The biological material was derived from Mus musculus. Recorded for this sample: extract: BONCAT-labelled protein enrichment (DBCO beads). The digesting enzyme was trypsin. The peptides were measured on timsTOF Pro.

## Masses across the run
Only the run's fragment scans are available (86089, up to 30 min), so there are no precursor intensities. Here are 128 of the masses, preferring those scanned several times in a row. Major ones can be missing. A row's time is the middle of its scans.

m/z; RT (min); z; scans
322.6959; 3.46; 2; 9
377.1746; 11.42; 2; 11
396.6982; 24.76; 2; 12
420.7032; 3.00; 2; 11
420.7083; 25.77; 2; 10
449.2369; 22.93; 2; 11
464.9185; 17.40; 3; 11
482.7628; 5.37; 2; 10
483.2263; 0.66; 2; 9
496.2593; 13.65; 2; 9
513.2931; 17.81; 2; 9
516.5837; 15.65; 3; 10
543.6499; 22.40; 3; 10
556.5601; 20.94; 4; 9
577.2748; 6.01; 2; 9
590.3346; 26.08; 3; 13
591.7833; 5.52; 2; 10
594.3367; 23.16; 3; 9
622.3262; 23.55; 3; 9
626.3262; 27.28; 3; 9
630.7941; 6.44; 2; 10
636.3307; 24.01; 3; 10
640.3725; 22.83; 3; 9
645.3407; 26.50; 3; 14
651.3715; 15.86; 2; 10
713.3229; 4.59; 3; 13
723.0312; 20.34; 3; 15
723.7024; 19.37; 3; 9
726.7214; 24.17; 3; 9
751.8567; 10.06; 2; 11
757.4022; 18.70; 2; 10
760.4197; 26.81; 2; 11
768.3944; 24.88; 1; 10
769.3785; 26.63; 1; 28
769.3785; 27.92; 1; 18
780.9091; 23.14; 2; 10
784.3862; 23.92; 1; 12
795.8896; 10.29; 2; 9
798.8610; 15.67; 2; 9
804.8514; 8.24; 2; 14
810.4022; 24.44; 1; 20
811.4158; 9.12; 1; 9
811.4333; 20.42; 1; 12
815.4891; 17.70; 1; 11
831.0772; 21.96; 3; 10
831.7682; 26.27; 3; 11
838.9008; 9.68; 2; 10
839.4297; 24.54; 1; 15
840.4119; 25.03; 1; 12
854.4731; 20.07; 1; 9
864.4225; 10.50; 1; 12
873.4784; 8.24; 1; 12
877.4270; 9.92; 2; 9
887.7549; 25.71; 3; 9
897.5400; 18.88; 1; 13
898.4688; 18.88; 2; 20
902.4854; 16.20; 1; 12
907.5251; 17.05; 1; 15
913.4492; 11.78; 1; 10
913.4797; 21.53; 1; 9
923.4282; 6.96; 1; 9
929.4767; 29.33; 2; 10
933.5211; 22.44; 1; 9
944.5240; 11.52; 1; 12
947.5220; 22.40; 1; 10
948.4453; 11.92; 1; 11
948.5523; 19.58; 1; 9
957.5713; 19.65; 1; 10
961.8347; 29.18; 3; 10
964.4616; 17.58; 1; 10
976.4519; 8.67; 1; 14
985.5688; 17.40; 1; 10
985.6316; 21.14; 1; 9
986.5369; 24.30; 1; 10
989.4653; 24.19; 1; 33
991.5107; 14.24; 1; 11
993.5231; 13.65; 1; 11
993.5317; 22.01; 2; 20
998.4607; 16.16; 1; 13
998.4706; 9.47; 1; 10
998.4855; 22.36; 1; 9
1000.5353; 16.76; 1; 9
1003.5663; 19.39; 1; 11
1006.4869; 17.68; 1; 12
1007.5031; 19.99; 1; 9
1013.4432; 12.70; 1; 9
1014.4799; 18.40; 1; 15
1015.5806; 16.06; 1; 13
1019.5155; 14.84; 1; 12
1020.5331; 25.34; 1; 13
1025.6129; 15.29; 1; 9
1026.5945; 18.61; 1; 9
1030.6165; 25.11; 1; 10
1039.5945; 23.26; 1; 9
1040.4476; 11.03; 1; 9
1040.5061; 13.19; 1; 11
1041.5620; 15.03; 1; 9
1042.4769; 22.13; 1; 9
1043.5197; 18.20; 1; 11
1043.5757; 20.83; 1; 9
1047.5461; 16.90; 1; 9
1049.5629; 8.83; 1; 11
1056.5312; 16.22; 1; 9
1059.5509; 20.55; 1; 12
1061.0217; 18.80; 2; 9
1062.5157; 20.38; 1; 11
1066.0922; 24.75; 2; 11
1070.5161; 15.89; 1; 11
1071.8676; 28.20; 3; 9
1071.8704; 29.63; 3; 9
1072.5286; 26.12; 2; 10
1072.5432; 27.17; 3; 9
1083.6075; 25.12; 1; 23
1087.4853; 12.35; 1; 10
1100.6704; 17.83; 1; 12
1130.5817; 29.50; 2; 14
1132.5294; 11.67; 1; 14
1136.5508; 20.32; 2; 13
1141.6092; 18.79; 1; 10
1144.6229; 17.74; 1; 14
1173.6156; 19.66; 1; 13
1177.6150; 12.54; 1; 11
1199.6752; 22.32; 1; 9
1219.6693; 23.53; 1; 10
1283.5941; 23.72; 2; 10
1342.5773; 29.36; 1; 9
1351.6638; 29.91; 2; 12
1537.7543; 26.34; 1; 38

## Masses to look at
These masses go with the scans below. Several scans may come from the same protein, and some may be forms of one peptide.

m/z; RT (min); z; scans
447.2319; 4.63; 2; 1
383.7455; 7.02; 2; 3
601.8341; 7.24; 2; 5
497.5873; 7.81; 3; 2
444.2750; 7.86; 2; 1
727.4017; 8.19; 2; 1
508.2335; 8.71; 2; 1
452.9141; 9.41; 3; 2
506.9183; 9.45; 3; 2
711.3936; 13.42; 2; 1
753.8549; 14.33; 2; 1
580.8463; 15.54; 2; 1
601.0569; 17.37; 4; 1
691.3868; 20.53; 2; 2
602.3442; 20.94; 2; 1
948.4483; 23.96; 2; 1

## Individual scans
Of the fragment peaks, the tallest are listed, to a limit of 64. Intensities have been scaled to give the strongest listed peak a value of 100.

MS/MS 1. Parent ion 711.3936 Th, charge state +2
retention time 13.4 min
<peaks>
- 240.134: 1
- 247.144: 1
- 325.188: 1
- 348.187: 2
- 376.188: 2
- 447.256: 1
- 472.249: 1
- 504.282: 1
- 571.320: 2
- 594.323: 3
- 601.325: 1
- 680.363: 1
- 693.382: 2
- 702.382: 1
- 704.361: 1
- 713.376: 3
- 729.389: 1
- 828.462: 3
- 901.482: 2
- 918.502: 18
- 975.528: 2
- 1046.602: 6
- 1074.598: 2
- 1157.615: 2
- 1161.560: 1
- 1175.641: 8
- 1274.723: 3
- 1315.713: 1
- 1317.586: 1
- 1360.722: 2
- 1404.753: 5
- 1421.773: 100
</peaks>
Top candidate: FVEKPQVFVSNK, 99%
From: Mannose-1-phosphate guanylyltransferase catalytic subunit beta (Gmppb, Q8BTZ7)
Fragment matches: 1421.77: precursor, 918.50: y8, 1175.64: y10, 1046.60: y9, 1274.72: y11, 594.32: y5, 828.46: b7, 571.32: internal-PQVFV, 348.19: y3, 901.48: y8-NH3, 1074.60: b9, 376.19: b3, 975.53: b8, 447.26: y4, 702.38: precursor-H2O(2+), 504.28: b4, 247.14: b2, 729.39: b6, 325.19: internal-PQV

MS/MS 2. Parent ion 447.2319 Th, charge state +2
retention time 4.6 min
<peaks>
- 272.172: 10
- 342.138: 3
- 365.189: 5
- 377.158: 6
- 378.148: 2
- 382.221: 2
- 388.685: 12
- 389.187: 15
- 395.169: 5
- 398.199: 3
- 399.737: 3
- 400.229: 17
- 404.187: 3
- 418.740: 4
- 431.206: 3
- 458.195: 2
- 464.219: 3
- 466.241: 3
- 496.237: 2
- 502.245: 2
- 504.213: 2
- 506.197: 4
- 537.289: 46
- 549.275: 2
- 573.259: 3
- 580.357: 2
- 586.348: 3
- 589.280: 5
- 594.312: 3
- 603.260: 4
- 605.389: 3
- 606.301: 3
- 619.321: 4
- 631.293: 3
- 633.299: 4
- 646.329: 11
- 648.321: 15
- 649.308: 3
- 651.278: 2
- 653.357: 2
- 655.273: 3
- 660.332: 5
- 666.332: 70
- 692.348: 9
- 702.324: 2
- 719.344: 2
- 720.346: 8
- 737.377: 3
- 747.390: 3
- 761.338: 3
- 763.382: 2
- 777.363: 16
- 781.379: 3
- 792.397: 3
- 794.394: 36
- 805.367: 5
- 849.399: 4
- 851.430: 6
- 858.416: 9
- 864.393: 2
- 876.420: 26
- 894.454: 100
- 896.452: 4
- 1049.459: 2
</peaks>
Top candidate: VQEHQPR, 99%
From: Serine incorporator 3 (Serinc3, Q9QZI9)
Fragment matches: 666.33: y5, 537.29: y4, 794.39: y6, 400.23: y3, 777.36: y6-NH3, 389.19: y6-NH3(2+), 648.32: y5-H2O, 272.17: y2, 377.16: internal-QEH-H2O, 395.17: internal-QEH, 649.31: y5-NH3, 382.22: y3-H2O, 702.32: b6-NH3, 719.34: b6

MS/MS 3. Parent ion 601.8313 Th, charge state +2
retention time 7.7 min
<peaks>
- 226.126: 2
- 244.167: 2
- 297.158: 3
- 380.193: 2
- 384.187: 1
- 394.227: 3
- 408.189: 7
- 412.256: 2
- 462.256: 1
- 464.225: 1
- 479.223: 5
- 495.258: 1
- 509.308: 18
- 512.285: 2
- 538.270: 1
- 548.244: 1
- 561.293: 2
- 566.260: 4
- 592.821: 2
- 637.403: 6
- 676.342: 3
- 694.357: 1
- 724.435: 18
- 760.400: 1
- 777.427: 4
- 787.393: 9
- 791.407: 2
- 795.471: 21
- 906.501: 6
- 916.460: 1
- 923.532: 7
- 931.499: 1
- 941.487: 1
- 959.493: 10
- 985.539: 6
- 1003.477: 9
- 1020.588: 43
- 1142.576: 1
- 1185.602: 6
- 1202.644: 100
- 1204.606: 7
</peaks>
Top candidate: (pyro)-QAPQASKPPAPK, 99%
From: Oxidation resistance protein 1 (Oxr1, Q4KMM3)
Fragment matches: 1020.59: y10, 795.47: y8, 509.31: y5, 724.44: y7, 959.49: b10, 408.19: b4, 923.53: y9, 637.40: y6, 906.50: y9-NH3, 479.22: b5, 566.26: b6, 297.16: internal-APQ, 676.34: b7-H2O, 412.26: y4, 791.41: b8, 512.29: internal-PQASK, 380.19: a4, 592.82: precursor-H2O(2+), 244.17: y2, 548.24: b6-H2O, 941.49: b10-H2O, 931.50: a10, 694.36: b7, 384.19: internal-PQAS

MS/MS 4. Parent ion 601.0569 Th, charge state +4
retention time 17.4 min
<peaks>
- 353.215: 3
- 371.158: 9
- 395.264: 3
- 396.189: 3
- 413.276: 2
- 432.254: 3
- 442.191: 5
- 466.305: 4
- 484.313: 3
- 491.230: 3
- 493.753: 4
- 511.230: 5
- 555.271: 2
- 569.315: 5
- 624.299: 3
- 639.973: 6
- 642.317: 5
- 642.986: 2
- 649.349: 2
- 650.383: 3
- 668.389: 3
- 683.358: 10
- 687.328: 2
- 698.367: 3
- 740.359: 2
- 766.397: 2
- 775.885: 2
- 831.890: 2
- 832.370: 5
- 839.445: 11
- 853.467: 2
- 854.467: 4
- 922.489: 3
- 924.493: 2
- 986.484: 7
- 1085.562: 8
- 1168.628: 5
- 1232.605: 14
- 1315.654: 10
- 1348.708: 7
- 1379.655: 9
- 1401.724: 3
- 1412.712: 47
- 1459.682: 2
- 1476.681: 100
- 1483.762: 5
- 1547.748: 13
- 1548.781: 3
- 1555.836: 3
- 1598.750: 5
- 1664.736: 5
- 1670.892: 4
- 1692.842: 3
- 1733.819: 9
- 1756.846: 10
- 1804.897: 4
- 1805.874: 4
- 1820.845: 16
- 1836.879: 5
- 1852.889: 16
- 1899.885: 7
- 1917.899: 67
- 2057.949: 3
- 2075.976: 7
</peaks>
Top candidate: VEEPSKYGVVVC(cam)EADTGRIHR, 90%
From: Mannose-1-phosphate guanylyltransferase catalytic subunit beta (Gmppb, Q8BTZ7)
Fragment matches: 1412.71: y12, 1820.85: b17, 1547.75: b14, 854.47: y7, 1459.68: b13-NH3, 831.89: b15(2+)

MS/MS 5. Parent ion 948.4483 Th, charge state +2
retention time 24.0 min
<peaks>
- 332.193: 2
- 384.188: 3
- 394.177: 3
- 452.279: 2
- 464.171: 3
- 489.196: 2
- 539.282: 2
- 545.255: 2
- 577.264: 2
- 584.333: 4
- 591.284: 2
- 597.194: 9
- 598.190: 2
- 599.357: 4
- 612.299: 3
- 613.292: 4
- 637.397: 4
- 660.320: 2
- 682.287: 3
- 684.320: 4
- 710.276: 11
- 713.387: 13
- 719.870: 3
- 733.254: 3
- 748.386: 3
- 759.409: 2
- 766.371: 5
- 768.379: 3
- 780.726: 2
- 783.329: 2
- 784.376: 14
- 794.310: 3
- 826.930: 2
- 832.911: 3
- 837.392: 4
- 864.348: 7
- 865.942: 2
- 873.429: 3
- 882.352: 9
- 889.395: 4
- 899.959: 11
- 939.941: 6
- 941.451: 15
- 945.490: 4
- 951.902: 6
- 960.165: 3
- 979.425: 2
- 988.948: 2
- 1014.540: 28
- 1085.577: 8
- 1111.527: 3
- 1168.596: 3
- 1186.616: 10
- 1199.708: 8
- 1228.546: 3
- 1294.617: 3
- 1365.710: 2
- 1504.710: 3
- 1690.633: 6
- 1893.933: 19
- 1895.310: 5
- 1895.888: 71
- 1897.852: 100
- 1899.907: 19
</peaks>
Top candidate: S(ph)QSVDITAPGFNPLGGAGK, 60% / SQS(ph)VDITAPGFNPLGGAGK, 35%
From: Oxidation resistance protein 1 (Oxr1, Q4KMM3)
Fragment matches under the best match: 1895.89: precursor, 1014.54: y11, 784.38: b8-H3PO4, 713.39: y8, 710.28: b6, 1186.62: y13, 597.19: b5, 882.35: b8, 1085.58: y12, 864.35: b8-H2O, 939.94: precursor-NH3(2+), 599.36: y7, 1168.60: y13-H2O, 794.31: b7-NH3, 612.30: b6-H3PO4, 682.29: a6, 384.19: b4-H3PO4, 748.39: y16-H2O(2+), 979.43: b9, 332.19: y4

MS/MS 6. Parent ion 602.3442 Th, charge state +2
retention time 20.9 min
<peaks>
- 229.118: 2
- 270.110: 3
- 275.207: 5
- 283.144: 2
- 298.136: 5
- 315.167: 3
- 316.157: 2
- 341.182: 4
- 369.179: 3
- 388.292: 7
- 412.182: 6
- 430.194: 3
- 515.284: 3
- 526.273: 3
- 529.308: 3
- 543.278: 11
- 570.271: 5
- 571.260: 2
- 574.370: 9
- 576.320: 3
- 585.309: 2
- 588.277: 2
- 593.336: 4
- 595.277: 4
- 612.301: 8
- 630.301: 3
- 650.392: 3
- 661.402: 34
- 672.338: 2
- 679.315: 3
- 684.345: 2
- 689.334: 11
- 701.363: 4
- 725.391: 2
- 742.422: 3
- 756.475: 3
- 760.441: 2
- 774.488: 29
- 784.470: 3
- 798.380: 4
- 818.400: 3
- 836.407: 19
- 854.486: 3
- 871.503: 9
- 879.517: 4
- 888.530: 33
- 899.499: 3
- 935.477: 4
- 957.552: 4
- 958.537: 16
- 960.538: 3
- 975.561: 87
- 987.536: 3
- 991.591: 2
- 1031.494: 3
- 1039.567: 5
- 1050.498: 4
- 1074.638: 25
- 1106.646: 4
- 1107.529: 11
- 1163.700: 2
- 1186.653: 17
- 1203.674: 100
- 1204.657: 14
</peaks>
Top candidate: (ac)-SVSNLSWLKK, 99%
From: Oxidation resistance protein 1 (Oxr1, Q4KMM3)
Fragment matches: 1203.67: precursor, 975.56: y8, 661.40: y5, 888.53: y7, 774.49: y6, 1074.64: y9, 958.54: y8-NH3, 543.28: b5, 574.37: y4, 871.50: y7-NH3, 612.30: b6-H2O, 388.29: y3, 412.18: b4-H2O, 298.14: b3-H2O, 275.21: y2, 1039.57: b9-H2O, 798.38: b7-H2O, 957.55: y8-H2O, 593.34: precursor-H2O(2+), 315.17: internal-SNL, 529.31: y9-NH3(2+), 430.19: b4, 515.28: a5, 756.48: y6-H2O, 229.12: b2

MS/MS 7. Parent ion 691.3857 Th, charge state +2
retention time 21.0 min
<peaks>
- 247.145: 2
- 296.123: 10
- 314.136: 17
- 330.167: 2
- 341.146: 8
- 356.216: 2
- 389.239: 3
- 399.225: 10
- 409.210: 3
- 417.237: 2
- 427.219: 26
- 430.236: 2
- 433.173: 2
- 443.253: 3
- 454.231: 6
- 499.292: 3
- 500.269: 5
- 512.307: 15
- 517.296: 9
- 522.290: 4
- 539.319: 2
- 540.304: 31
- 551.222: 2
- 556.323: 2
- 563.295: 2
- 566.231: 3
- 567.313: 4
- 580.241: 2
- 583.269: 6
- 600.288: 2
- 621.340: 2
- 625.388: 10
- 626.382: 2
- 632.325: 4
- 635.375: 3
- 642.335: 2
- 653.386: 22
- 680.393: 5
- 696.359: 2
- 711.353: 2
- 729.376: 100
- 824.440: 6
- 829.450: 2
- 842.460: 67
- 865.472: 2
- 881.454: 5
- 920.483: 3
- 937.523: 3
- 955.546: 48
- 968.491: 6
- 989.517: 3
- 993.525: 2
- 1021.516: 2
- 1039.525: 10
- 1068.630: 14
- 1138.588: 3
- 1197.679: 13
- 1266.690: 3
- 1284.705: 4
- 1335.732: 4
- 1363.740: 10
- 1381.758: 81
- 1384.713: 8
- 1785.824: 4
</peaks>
Top candidate: PSELLLPDQIEK, 99%
From: Oxidation resistance protein 1 (Oxr1, Q4KMM3)
Fragment matches: 729.38: y6, 1381.76: precursor, 842.46: y7, 955.55: y8, 540.30: b5, 427.22: b4, 653.39: b6, 314.14: b3, 512.31: a5, 1068.63: y9, 1197.68: y10, 625.39: a6, 296.12: b3-H2O, 399.23: a4, 517.30: y4, 341.15: internal-PDQ, 583.27: internal-PDQIE, 454.23: internal-LPDQ, 500.27: y4-NH3, 1284.71: y11, 522.29: b5-H2O, 632.33: y5, 389.24: y3, 1266.69: y11-H2O, 409.21: b4-H2O, 443.25: internal-SELL, 635.38: b6-H2O, 499.29: y4-H2O, 865.47: b8, 356.22: internal-ELL, 993.53: b9, 330.17: internal-SEL

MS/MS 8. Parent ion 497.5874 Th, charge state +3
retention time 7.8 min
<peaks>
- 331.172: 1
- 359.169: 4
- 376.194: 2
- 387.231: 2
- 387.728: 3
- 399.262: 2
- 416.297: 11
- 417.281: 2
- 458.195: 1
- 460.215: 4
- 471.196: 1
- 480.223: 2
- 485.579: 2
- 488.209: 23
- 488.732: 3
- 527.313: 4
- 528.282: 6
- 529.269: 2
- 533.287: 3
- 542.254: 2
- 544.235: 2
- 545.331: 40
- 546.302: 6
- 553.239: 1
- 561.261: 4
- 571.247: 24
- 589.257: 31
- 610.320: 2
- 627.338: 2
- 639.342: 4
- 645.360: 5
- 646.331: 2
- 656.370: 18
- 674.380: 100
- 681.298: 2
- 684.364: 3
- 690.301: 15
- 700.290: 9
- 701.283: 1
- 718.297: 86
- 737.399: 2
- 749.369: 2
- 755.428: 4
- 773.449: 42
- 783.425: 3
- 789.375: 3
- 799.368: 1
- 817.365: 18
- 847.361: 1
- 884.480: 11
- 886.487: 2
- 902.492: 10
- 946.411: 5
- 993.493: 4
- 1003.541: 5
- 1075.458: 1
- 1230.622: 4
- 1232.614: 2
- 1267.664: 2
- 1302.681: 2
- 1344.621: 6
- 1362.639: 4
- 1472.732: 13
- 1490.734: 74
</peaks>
Top candidate: RDSETEVEELRK, 99%
From: Oxidation resistance protein 1 (Oxr1, Q4KMM3)
Fragment matches: 674.38: y5, 718.30: b6, 1490.73: precursor, 773.45: y6, 545.33: y4, 589.26: b5, 571.25: b5-H2O, 488.21: b4, 656.37: y5-H2O, 817.37: b7, 690.30: a6, 884.48: y7-H2O, 416.30: y3, 902.49: y7, 700.29: b6-H2O, 1344.62: b11, 1003.54: y8, 946.41: b8, 460.22: a4, 561.26: a5, 755.43: y6-H2O, 359.17: b3, 789.38: a7, 387.23: y6(2+), 610.32: y10(2+), 701.28: b6-NH3, 1075.46: b9, 799.37: b7-H2O, 331.17: a3

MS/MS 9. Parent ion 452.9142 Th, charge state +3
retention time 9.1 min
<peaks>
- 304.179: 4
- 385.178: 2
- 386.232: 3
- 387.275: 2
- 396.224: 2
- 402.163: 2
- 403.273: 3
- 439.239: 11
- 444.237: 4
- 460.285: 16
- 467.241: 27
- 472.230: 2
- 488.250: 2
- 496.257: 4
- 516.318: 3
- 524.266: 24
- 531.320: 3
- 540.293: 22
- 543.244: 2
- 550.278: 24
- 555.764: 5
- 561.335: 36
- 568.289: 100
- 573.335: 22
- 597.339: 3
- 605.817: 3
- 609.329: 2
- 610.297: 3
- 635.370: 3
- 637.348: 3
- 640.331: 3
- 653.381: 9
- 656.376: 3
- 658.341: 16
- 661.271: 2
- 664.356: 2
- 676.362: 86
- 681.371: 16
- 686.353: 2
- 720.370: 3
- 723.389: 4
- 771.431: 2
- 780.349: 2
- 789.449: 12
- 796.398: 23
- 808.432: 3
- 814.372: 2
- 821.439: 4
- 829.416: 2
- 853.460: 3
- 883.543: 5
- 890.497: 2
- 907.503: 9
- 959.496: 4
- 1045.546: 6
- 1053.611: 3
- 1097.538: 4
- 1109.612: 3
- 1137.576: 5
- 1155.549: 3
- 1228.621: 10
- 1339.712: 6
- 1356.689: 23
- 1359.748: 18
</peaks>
Top candidate: RFYTIDTGQKK, 99%
From: Oxidation resistance protein 1 (Oxr1, Q4KMM3)
Fragment matches: 568.29: b4, 676.36: y6, 561.34: y5, 467.24: b3, 550.28: b4-H2O, 796.40: b6, 540.29: a4, 460.29: y4, 681.37: b5, 658.34: y6-H2O, 789.45: y7, 439.24: a3, 653.38: a5, 304.18: b2, 403.27: y3, 605.82: b10(2+), 771.43: y7-H2O, 890.50: y8, 402.16: internal-DTGQ, 664.36: b5-NH3

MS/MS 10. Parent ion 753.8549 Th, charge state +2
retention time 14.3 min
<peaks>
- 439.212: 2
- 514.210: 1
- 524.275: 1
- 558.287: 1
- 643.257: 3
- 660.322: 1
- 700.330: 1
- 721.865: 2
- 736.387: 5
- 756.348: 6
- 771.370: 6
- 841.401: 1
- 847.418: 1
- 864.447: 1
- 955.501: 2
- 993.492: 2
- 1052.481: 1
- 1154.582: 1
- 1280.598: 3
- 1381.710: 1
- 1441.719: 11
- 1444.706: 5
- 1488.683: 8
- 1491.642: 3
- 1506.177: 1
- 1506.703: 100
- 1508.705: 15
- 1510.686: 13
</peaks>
Top candidate: PESAEEQPSLYEK, 90%
From: Novel acetylcholine receptor chaperone (Tmem35a, Q9D328)
Fragment matches: 1506.70: precursor, 736.39: y6, 643.26: b6, 1280.60: y11, 993.49: y8, 847.42: y7-NH3, 864.45: y7, 514.21: b5

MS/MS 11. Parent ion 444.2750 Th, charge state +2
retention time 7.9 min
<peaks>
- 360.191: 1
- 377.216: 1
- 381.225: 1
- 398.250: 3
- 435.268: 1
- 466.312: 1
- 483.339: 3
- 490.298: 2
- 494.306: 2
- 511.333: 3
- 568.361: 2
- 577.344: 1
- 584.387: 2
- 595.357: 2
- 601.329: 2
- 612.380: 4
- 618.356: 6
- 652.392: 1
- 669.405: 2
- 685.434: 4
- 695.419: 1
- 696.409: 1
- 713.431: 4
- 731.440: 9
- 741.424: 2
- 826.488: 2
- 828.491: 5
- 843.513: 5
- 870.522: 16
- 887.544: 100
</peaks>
Top candidate: RLQITTR, 99%
From: Oxidation resistance protein 1 (Oxr1, Q4KMM3)
Fragment matches: 887.54: precursor, 731.44: y6, 618.36: y5, 713.43: b6, 612.38: b5, 685.43: a6, 483.34: a4, 511.33: b4, 398.25: b3, 490.30: y4, 601.33: y5-NH3, 584.39: a5, 595.36: b5-NH3, 494.31: b4-NH3, 381.23: b3-NH3, 435.27: precursor-H2O(2+), 696.41: b6-NH3, 377.22: y3, 695.42: b6-H2O, 360.19: y3-NH3

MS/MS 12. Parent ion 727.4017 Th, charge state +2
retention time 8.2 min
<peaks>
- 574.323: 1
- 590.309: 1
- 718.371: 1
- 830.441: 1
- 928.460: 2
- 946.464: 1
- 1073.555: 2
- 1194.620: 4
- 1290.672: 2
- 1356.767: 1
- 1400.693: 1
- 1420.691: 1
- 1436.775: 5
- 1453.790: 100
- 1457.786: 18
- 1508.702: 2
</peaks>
Top candidate: PAVLKDQQGQELK, 90%
From: Oxidation resistance protein 1 (Oxr1, Q4KMM3)
Fragment matches: 1194.62: b11, 1290.67: b12-NH3, 1073.56: y9, 574.32: y5, 830.44: y7, 1356.77: y12

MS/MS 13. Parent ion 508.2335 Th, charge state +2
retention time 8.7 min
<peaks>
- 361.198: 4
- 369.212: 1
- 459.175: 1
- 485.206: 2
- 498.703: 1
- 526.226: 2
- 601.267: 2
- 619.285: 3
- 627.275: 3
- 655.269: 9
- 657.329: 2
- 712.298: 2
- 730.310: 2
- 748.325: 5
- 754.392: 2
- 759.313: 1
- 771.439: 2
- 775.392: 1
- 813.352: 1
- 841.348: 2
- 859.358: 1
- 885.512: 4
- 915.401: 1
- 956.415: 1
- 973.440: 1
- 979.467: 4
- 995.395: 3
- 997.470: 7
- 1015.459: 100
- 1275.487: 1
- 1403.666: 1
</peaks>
Top candidate: (pyro)-QREEEWR, 99%
From: Hsp90 co-chaperone Cdc37-like 1 (Cdc37l1, Q9CZP7)
Fragment matches: 1015.46: precursor, 655.27: b5, 748.33: y5, 361.20: y2, 619.29: y4, 627.28: a5, 841.35: b6, 601.27: y4-H2O, 730.31: y5-H2O, 526.23: b4, 813.35: a6

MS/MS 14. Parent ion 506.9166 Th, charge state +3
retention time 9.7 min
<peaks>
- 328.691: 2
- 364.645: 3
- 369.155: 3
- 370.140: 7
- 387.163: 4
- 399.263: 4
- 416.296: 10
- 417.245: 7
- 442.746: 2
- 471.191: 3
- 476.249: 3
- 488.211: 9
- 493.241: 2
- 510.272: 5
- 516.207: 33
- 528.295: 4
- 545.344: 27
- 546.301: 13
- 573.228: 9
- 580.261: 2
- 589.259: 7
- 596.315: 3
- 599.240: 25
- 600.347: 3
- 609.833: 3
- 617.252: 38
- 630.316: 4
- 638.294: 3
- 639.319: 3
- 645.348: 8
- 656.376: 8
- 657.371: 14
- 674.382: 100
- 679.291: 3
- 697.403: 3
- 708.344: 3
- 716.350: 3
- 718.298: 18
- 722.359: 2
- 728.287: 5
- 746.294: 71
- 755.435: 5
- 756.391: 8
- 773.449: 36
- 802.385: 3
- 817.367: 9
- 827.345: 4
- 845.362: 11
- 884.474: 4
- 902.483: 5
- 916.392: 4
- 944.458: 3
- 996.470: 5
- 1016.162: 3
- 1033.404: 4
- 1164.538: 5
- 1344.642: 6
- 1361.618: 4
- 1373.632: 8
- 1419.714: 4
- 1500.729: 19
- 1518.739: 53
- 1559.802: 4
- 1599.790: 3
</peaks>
Compared with scan 8, the neutral mass is about 27.99 Da heavier. The peaks in common include scan 8's y3, y4, y5, y6 and y7. Moved by the same mass: that scan's b3 to 387.16, b4 to 516.21, b5 to 617.25, b6 to 746.29, b7 to 845.36.
Top candidate: (fo)-RDSETEVEELRK, 85%
From: Oxidation resistance protein 1 (Oxr1, Q4KMM3)
Fragment matches: 674.38: y5, 746.29: b6, 1518.74: precursor, 617.25: b5, 773.45: y6, 516.21: b4, 545.34: y4, 599.24: b5-H2O, 718.30: a6, 845.36: b7, 416.30: y3, 817.37: a7, 488.21: a4, 656.38: y5-H2O, 370.14: b3-NH3, 589.26: a5, 728.29: b6-H2O, 902.48: y7, 755.44: y6-H2O, 387.16: b3, 884.47: y7-H2O, 827.35: b7-H2O, 369.16: b3-H2O, 364.65: b6-H2O(2+), 442.75: y7-H2O(2+), 328.69: y5-H2O(2+)

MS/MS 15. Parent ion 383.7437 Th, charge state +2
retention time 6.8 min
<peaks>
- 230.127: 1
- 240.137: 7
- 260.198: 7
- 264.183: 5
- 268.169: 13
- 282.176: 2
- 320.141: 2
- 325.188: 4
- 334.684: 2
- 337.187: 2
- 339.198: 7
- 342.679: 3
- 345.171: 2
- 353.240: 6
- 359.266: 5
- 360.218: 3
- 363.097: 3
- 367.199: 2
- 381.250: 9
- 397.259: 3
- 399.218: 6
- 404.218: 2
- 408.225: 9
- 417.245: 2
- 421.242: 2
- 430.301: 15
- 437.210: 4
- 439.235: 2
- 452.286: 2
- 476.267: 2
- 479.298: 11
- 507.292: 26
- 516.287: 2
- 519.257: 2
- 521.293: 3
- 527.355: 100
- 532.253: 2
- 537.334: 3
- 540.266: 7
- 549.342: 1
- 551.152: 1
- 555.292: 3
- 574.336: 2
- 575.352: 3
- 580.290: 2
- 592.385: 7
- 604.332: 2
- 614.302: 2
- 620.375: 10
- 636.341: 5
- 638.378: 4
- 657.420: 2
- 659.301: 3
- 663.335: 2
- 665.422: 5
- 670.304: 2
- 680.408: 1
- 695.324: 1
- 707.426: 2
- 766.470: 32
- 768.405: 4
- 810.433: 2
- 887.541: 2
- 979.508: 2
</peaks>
Top candidate: E(-h2o)KPAVLK, 90%
From: Oxidation resistance protein 1 (Oxr1, Q4KMM3)
Fragment matches: 527.36: y5, 507.29: b5, 430.30: y4, 479.30: a5, 620.38: b6, 381.25: internal-PAVL, 408.23: b4, 260.20: y2, 592.39: a6, 240.14: b2, 264.18: y5(2+), 359.27: y3, 337.19: b3

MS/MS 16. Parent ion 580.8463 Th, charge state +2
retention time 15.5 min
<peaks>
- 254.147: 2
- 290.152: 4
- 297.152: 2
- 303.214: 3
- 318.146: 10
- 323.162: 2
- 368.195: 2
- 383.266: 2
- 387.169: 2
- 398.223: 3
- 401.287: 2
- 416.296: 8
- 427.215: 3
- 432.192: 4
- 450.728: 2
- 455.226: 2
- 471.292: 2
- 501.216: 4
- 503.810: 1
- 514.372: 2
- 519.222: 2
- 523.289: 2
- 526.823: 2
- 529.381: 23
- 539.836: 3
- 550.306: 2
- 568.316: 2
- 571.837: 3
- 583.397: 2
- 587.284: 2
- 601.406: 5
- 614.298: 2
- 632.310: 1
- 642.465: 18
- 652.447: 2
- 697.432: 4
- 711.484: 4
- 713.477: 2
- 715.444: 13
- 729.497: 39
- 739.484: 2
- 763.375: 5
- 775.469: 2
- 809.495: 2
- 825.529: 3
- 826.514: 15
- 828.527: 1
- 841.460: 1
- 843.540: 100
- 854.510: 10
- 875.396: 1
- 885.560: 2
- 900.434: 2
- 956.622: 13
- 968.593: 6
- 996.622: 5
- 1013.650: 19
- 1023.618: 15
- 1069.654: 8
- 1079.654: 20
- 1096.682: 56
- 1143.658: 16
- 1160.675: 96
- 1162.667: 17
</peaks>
Top candidate: M(ox)GINSILLRK, 99%
From: Novel acetylcholine receptor chaperone (Tmem35a, Q9D328)
Fragment matches: 843.54: y7, 1160.68: precursor, 729.50: y6, 529.38: y4, 1013.65: y9, 642.47: y5, 826.51: y7-NH3, 956.62: y8, 318.15: b3, 416.30: y3, 996.62: y9-NH3, 290.15: a3, 432.19: b4, 711.48: y6-H2O, 501.22: b5-H2O, 303.21: y2, 825.53: y7-H2O, 571.84: precursor-H2O(2+), 519.22: b5, 614.30: b6-H2O, 368.20: b4-CH4SO, 254.15: b3-CH4SO, 455.23: b5-CH4SO, 632.31: b6

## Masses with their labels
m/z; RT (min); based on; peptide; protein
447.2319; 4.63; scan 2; VQEHQPR; Serinc3
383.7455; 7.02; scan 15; E(-h2o)KPAVLK; Oxr1
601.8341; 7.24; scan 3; (pyro)-QAPQASKPPAPK; Oxr1
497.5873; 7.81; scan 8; RDSETEVEELRK; Oxr1
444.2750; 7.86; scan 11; RLQITTR; Oxr1
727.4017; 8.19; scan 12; PAVLKDQQGQELK; Oxr1
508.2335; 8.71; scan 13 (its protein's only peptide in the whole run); (pyro)-QREEEWR; Cdc37l1 (rests on one peptide)
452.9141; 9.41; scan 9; RFYTIDTGQKK; Oxr1
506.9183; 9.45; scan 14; (fo)-RDSETEVEELRK; Oxr1
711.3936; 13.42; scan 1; FVEKPQVFVSNK; Gmppb
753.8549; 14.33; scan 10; PESAEEQPSLYEK; Tmem35a
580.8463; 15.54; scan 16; M(ox)GINSILLRK; Tmem35a
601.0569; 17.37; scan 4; VEEPSKYGVVVC(cam)EADTGRIHR; Gmppb
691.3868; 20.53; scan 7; PSELLLPDQIEK; Oxr1
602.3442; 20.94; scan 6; (ac)-SVSNLSWLKK; Oxr1
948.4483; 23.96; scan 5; S(ph)QSVDITAPGFNPLGGAGK (site uncertain); Oxr1

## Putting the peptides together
- Scans 1 and 4: 2 peptides of Mannose-1-phosphate guanylyltransferase catalytic subunit beta (Gmppb, Q8BTZ7). These scans cover residues 138-170 of its 360 residues.
- Scans 3, 5, 6, 7, 8, 9, 11, 12, 14 and 15: 9 peptides of Oxidation resistance protein 1 (Oxr1, Q4KMM3). These scans cover residues 2-11, 13-43, 69-79, 471-497, 670-676 and 703-714 of its 866 residues.
- Scans 10 and 16: 2 peptides of Novel acetylcholine receptor chaperone (Tmem35a, Q9D328). These scans cover residues 57-66 and 146-158 of its 167 residues.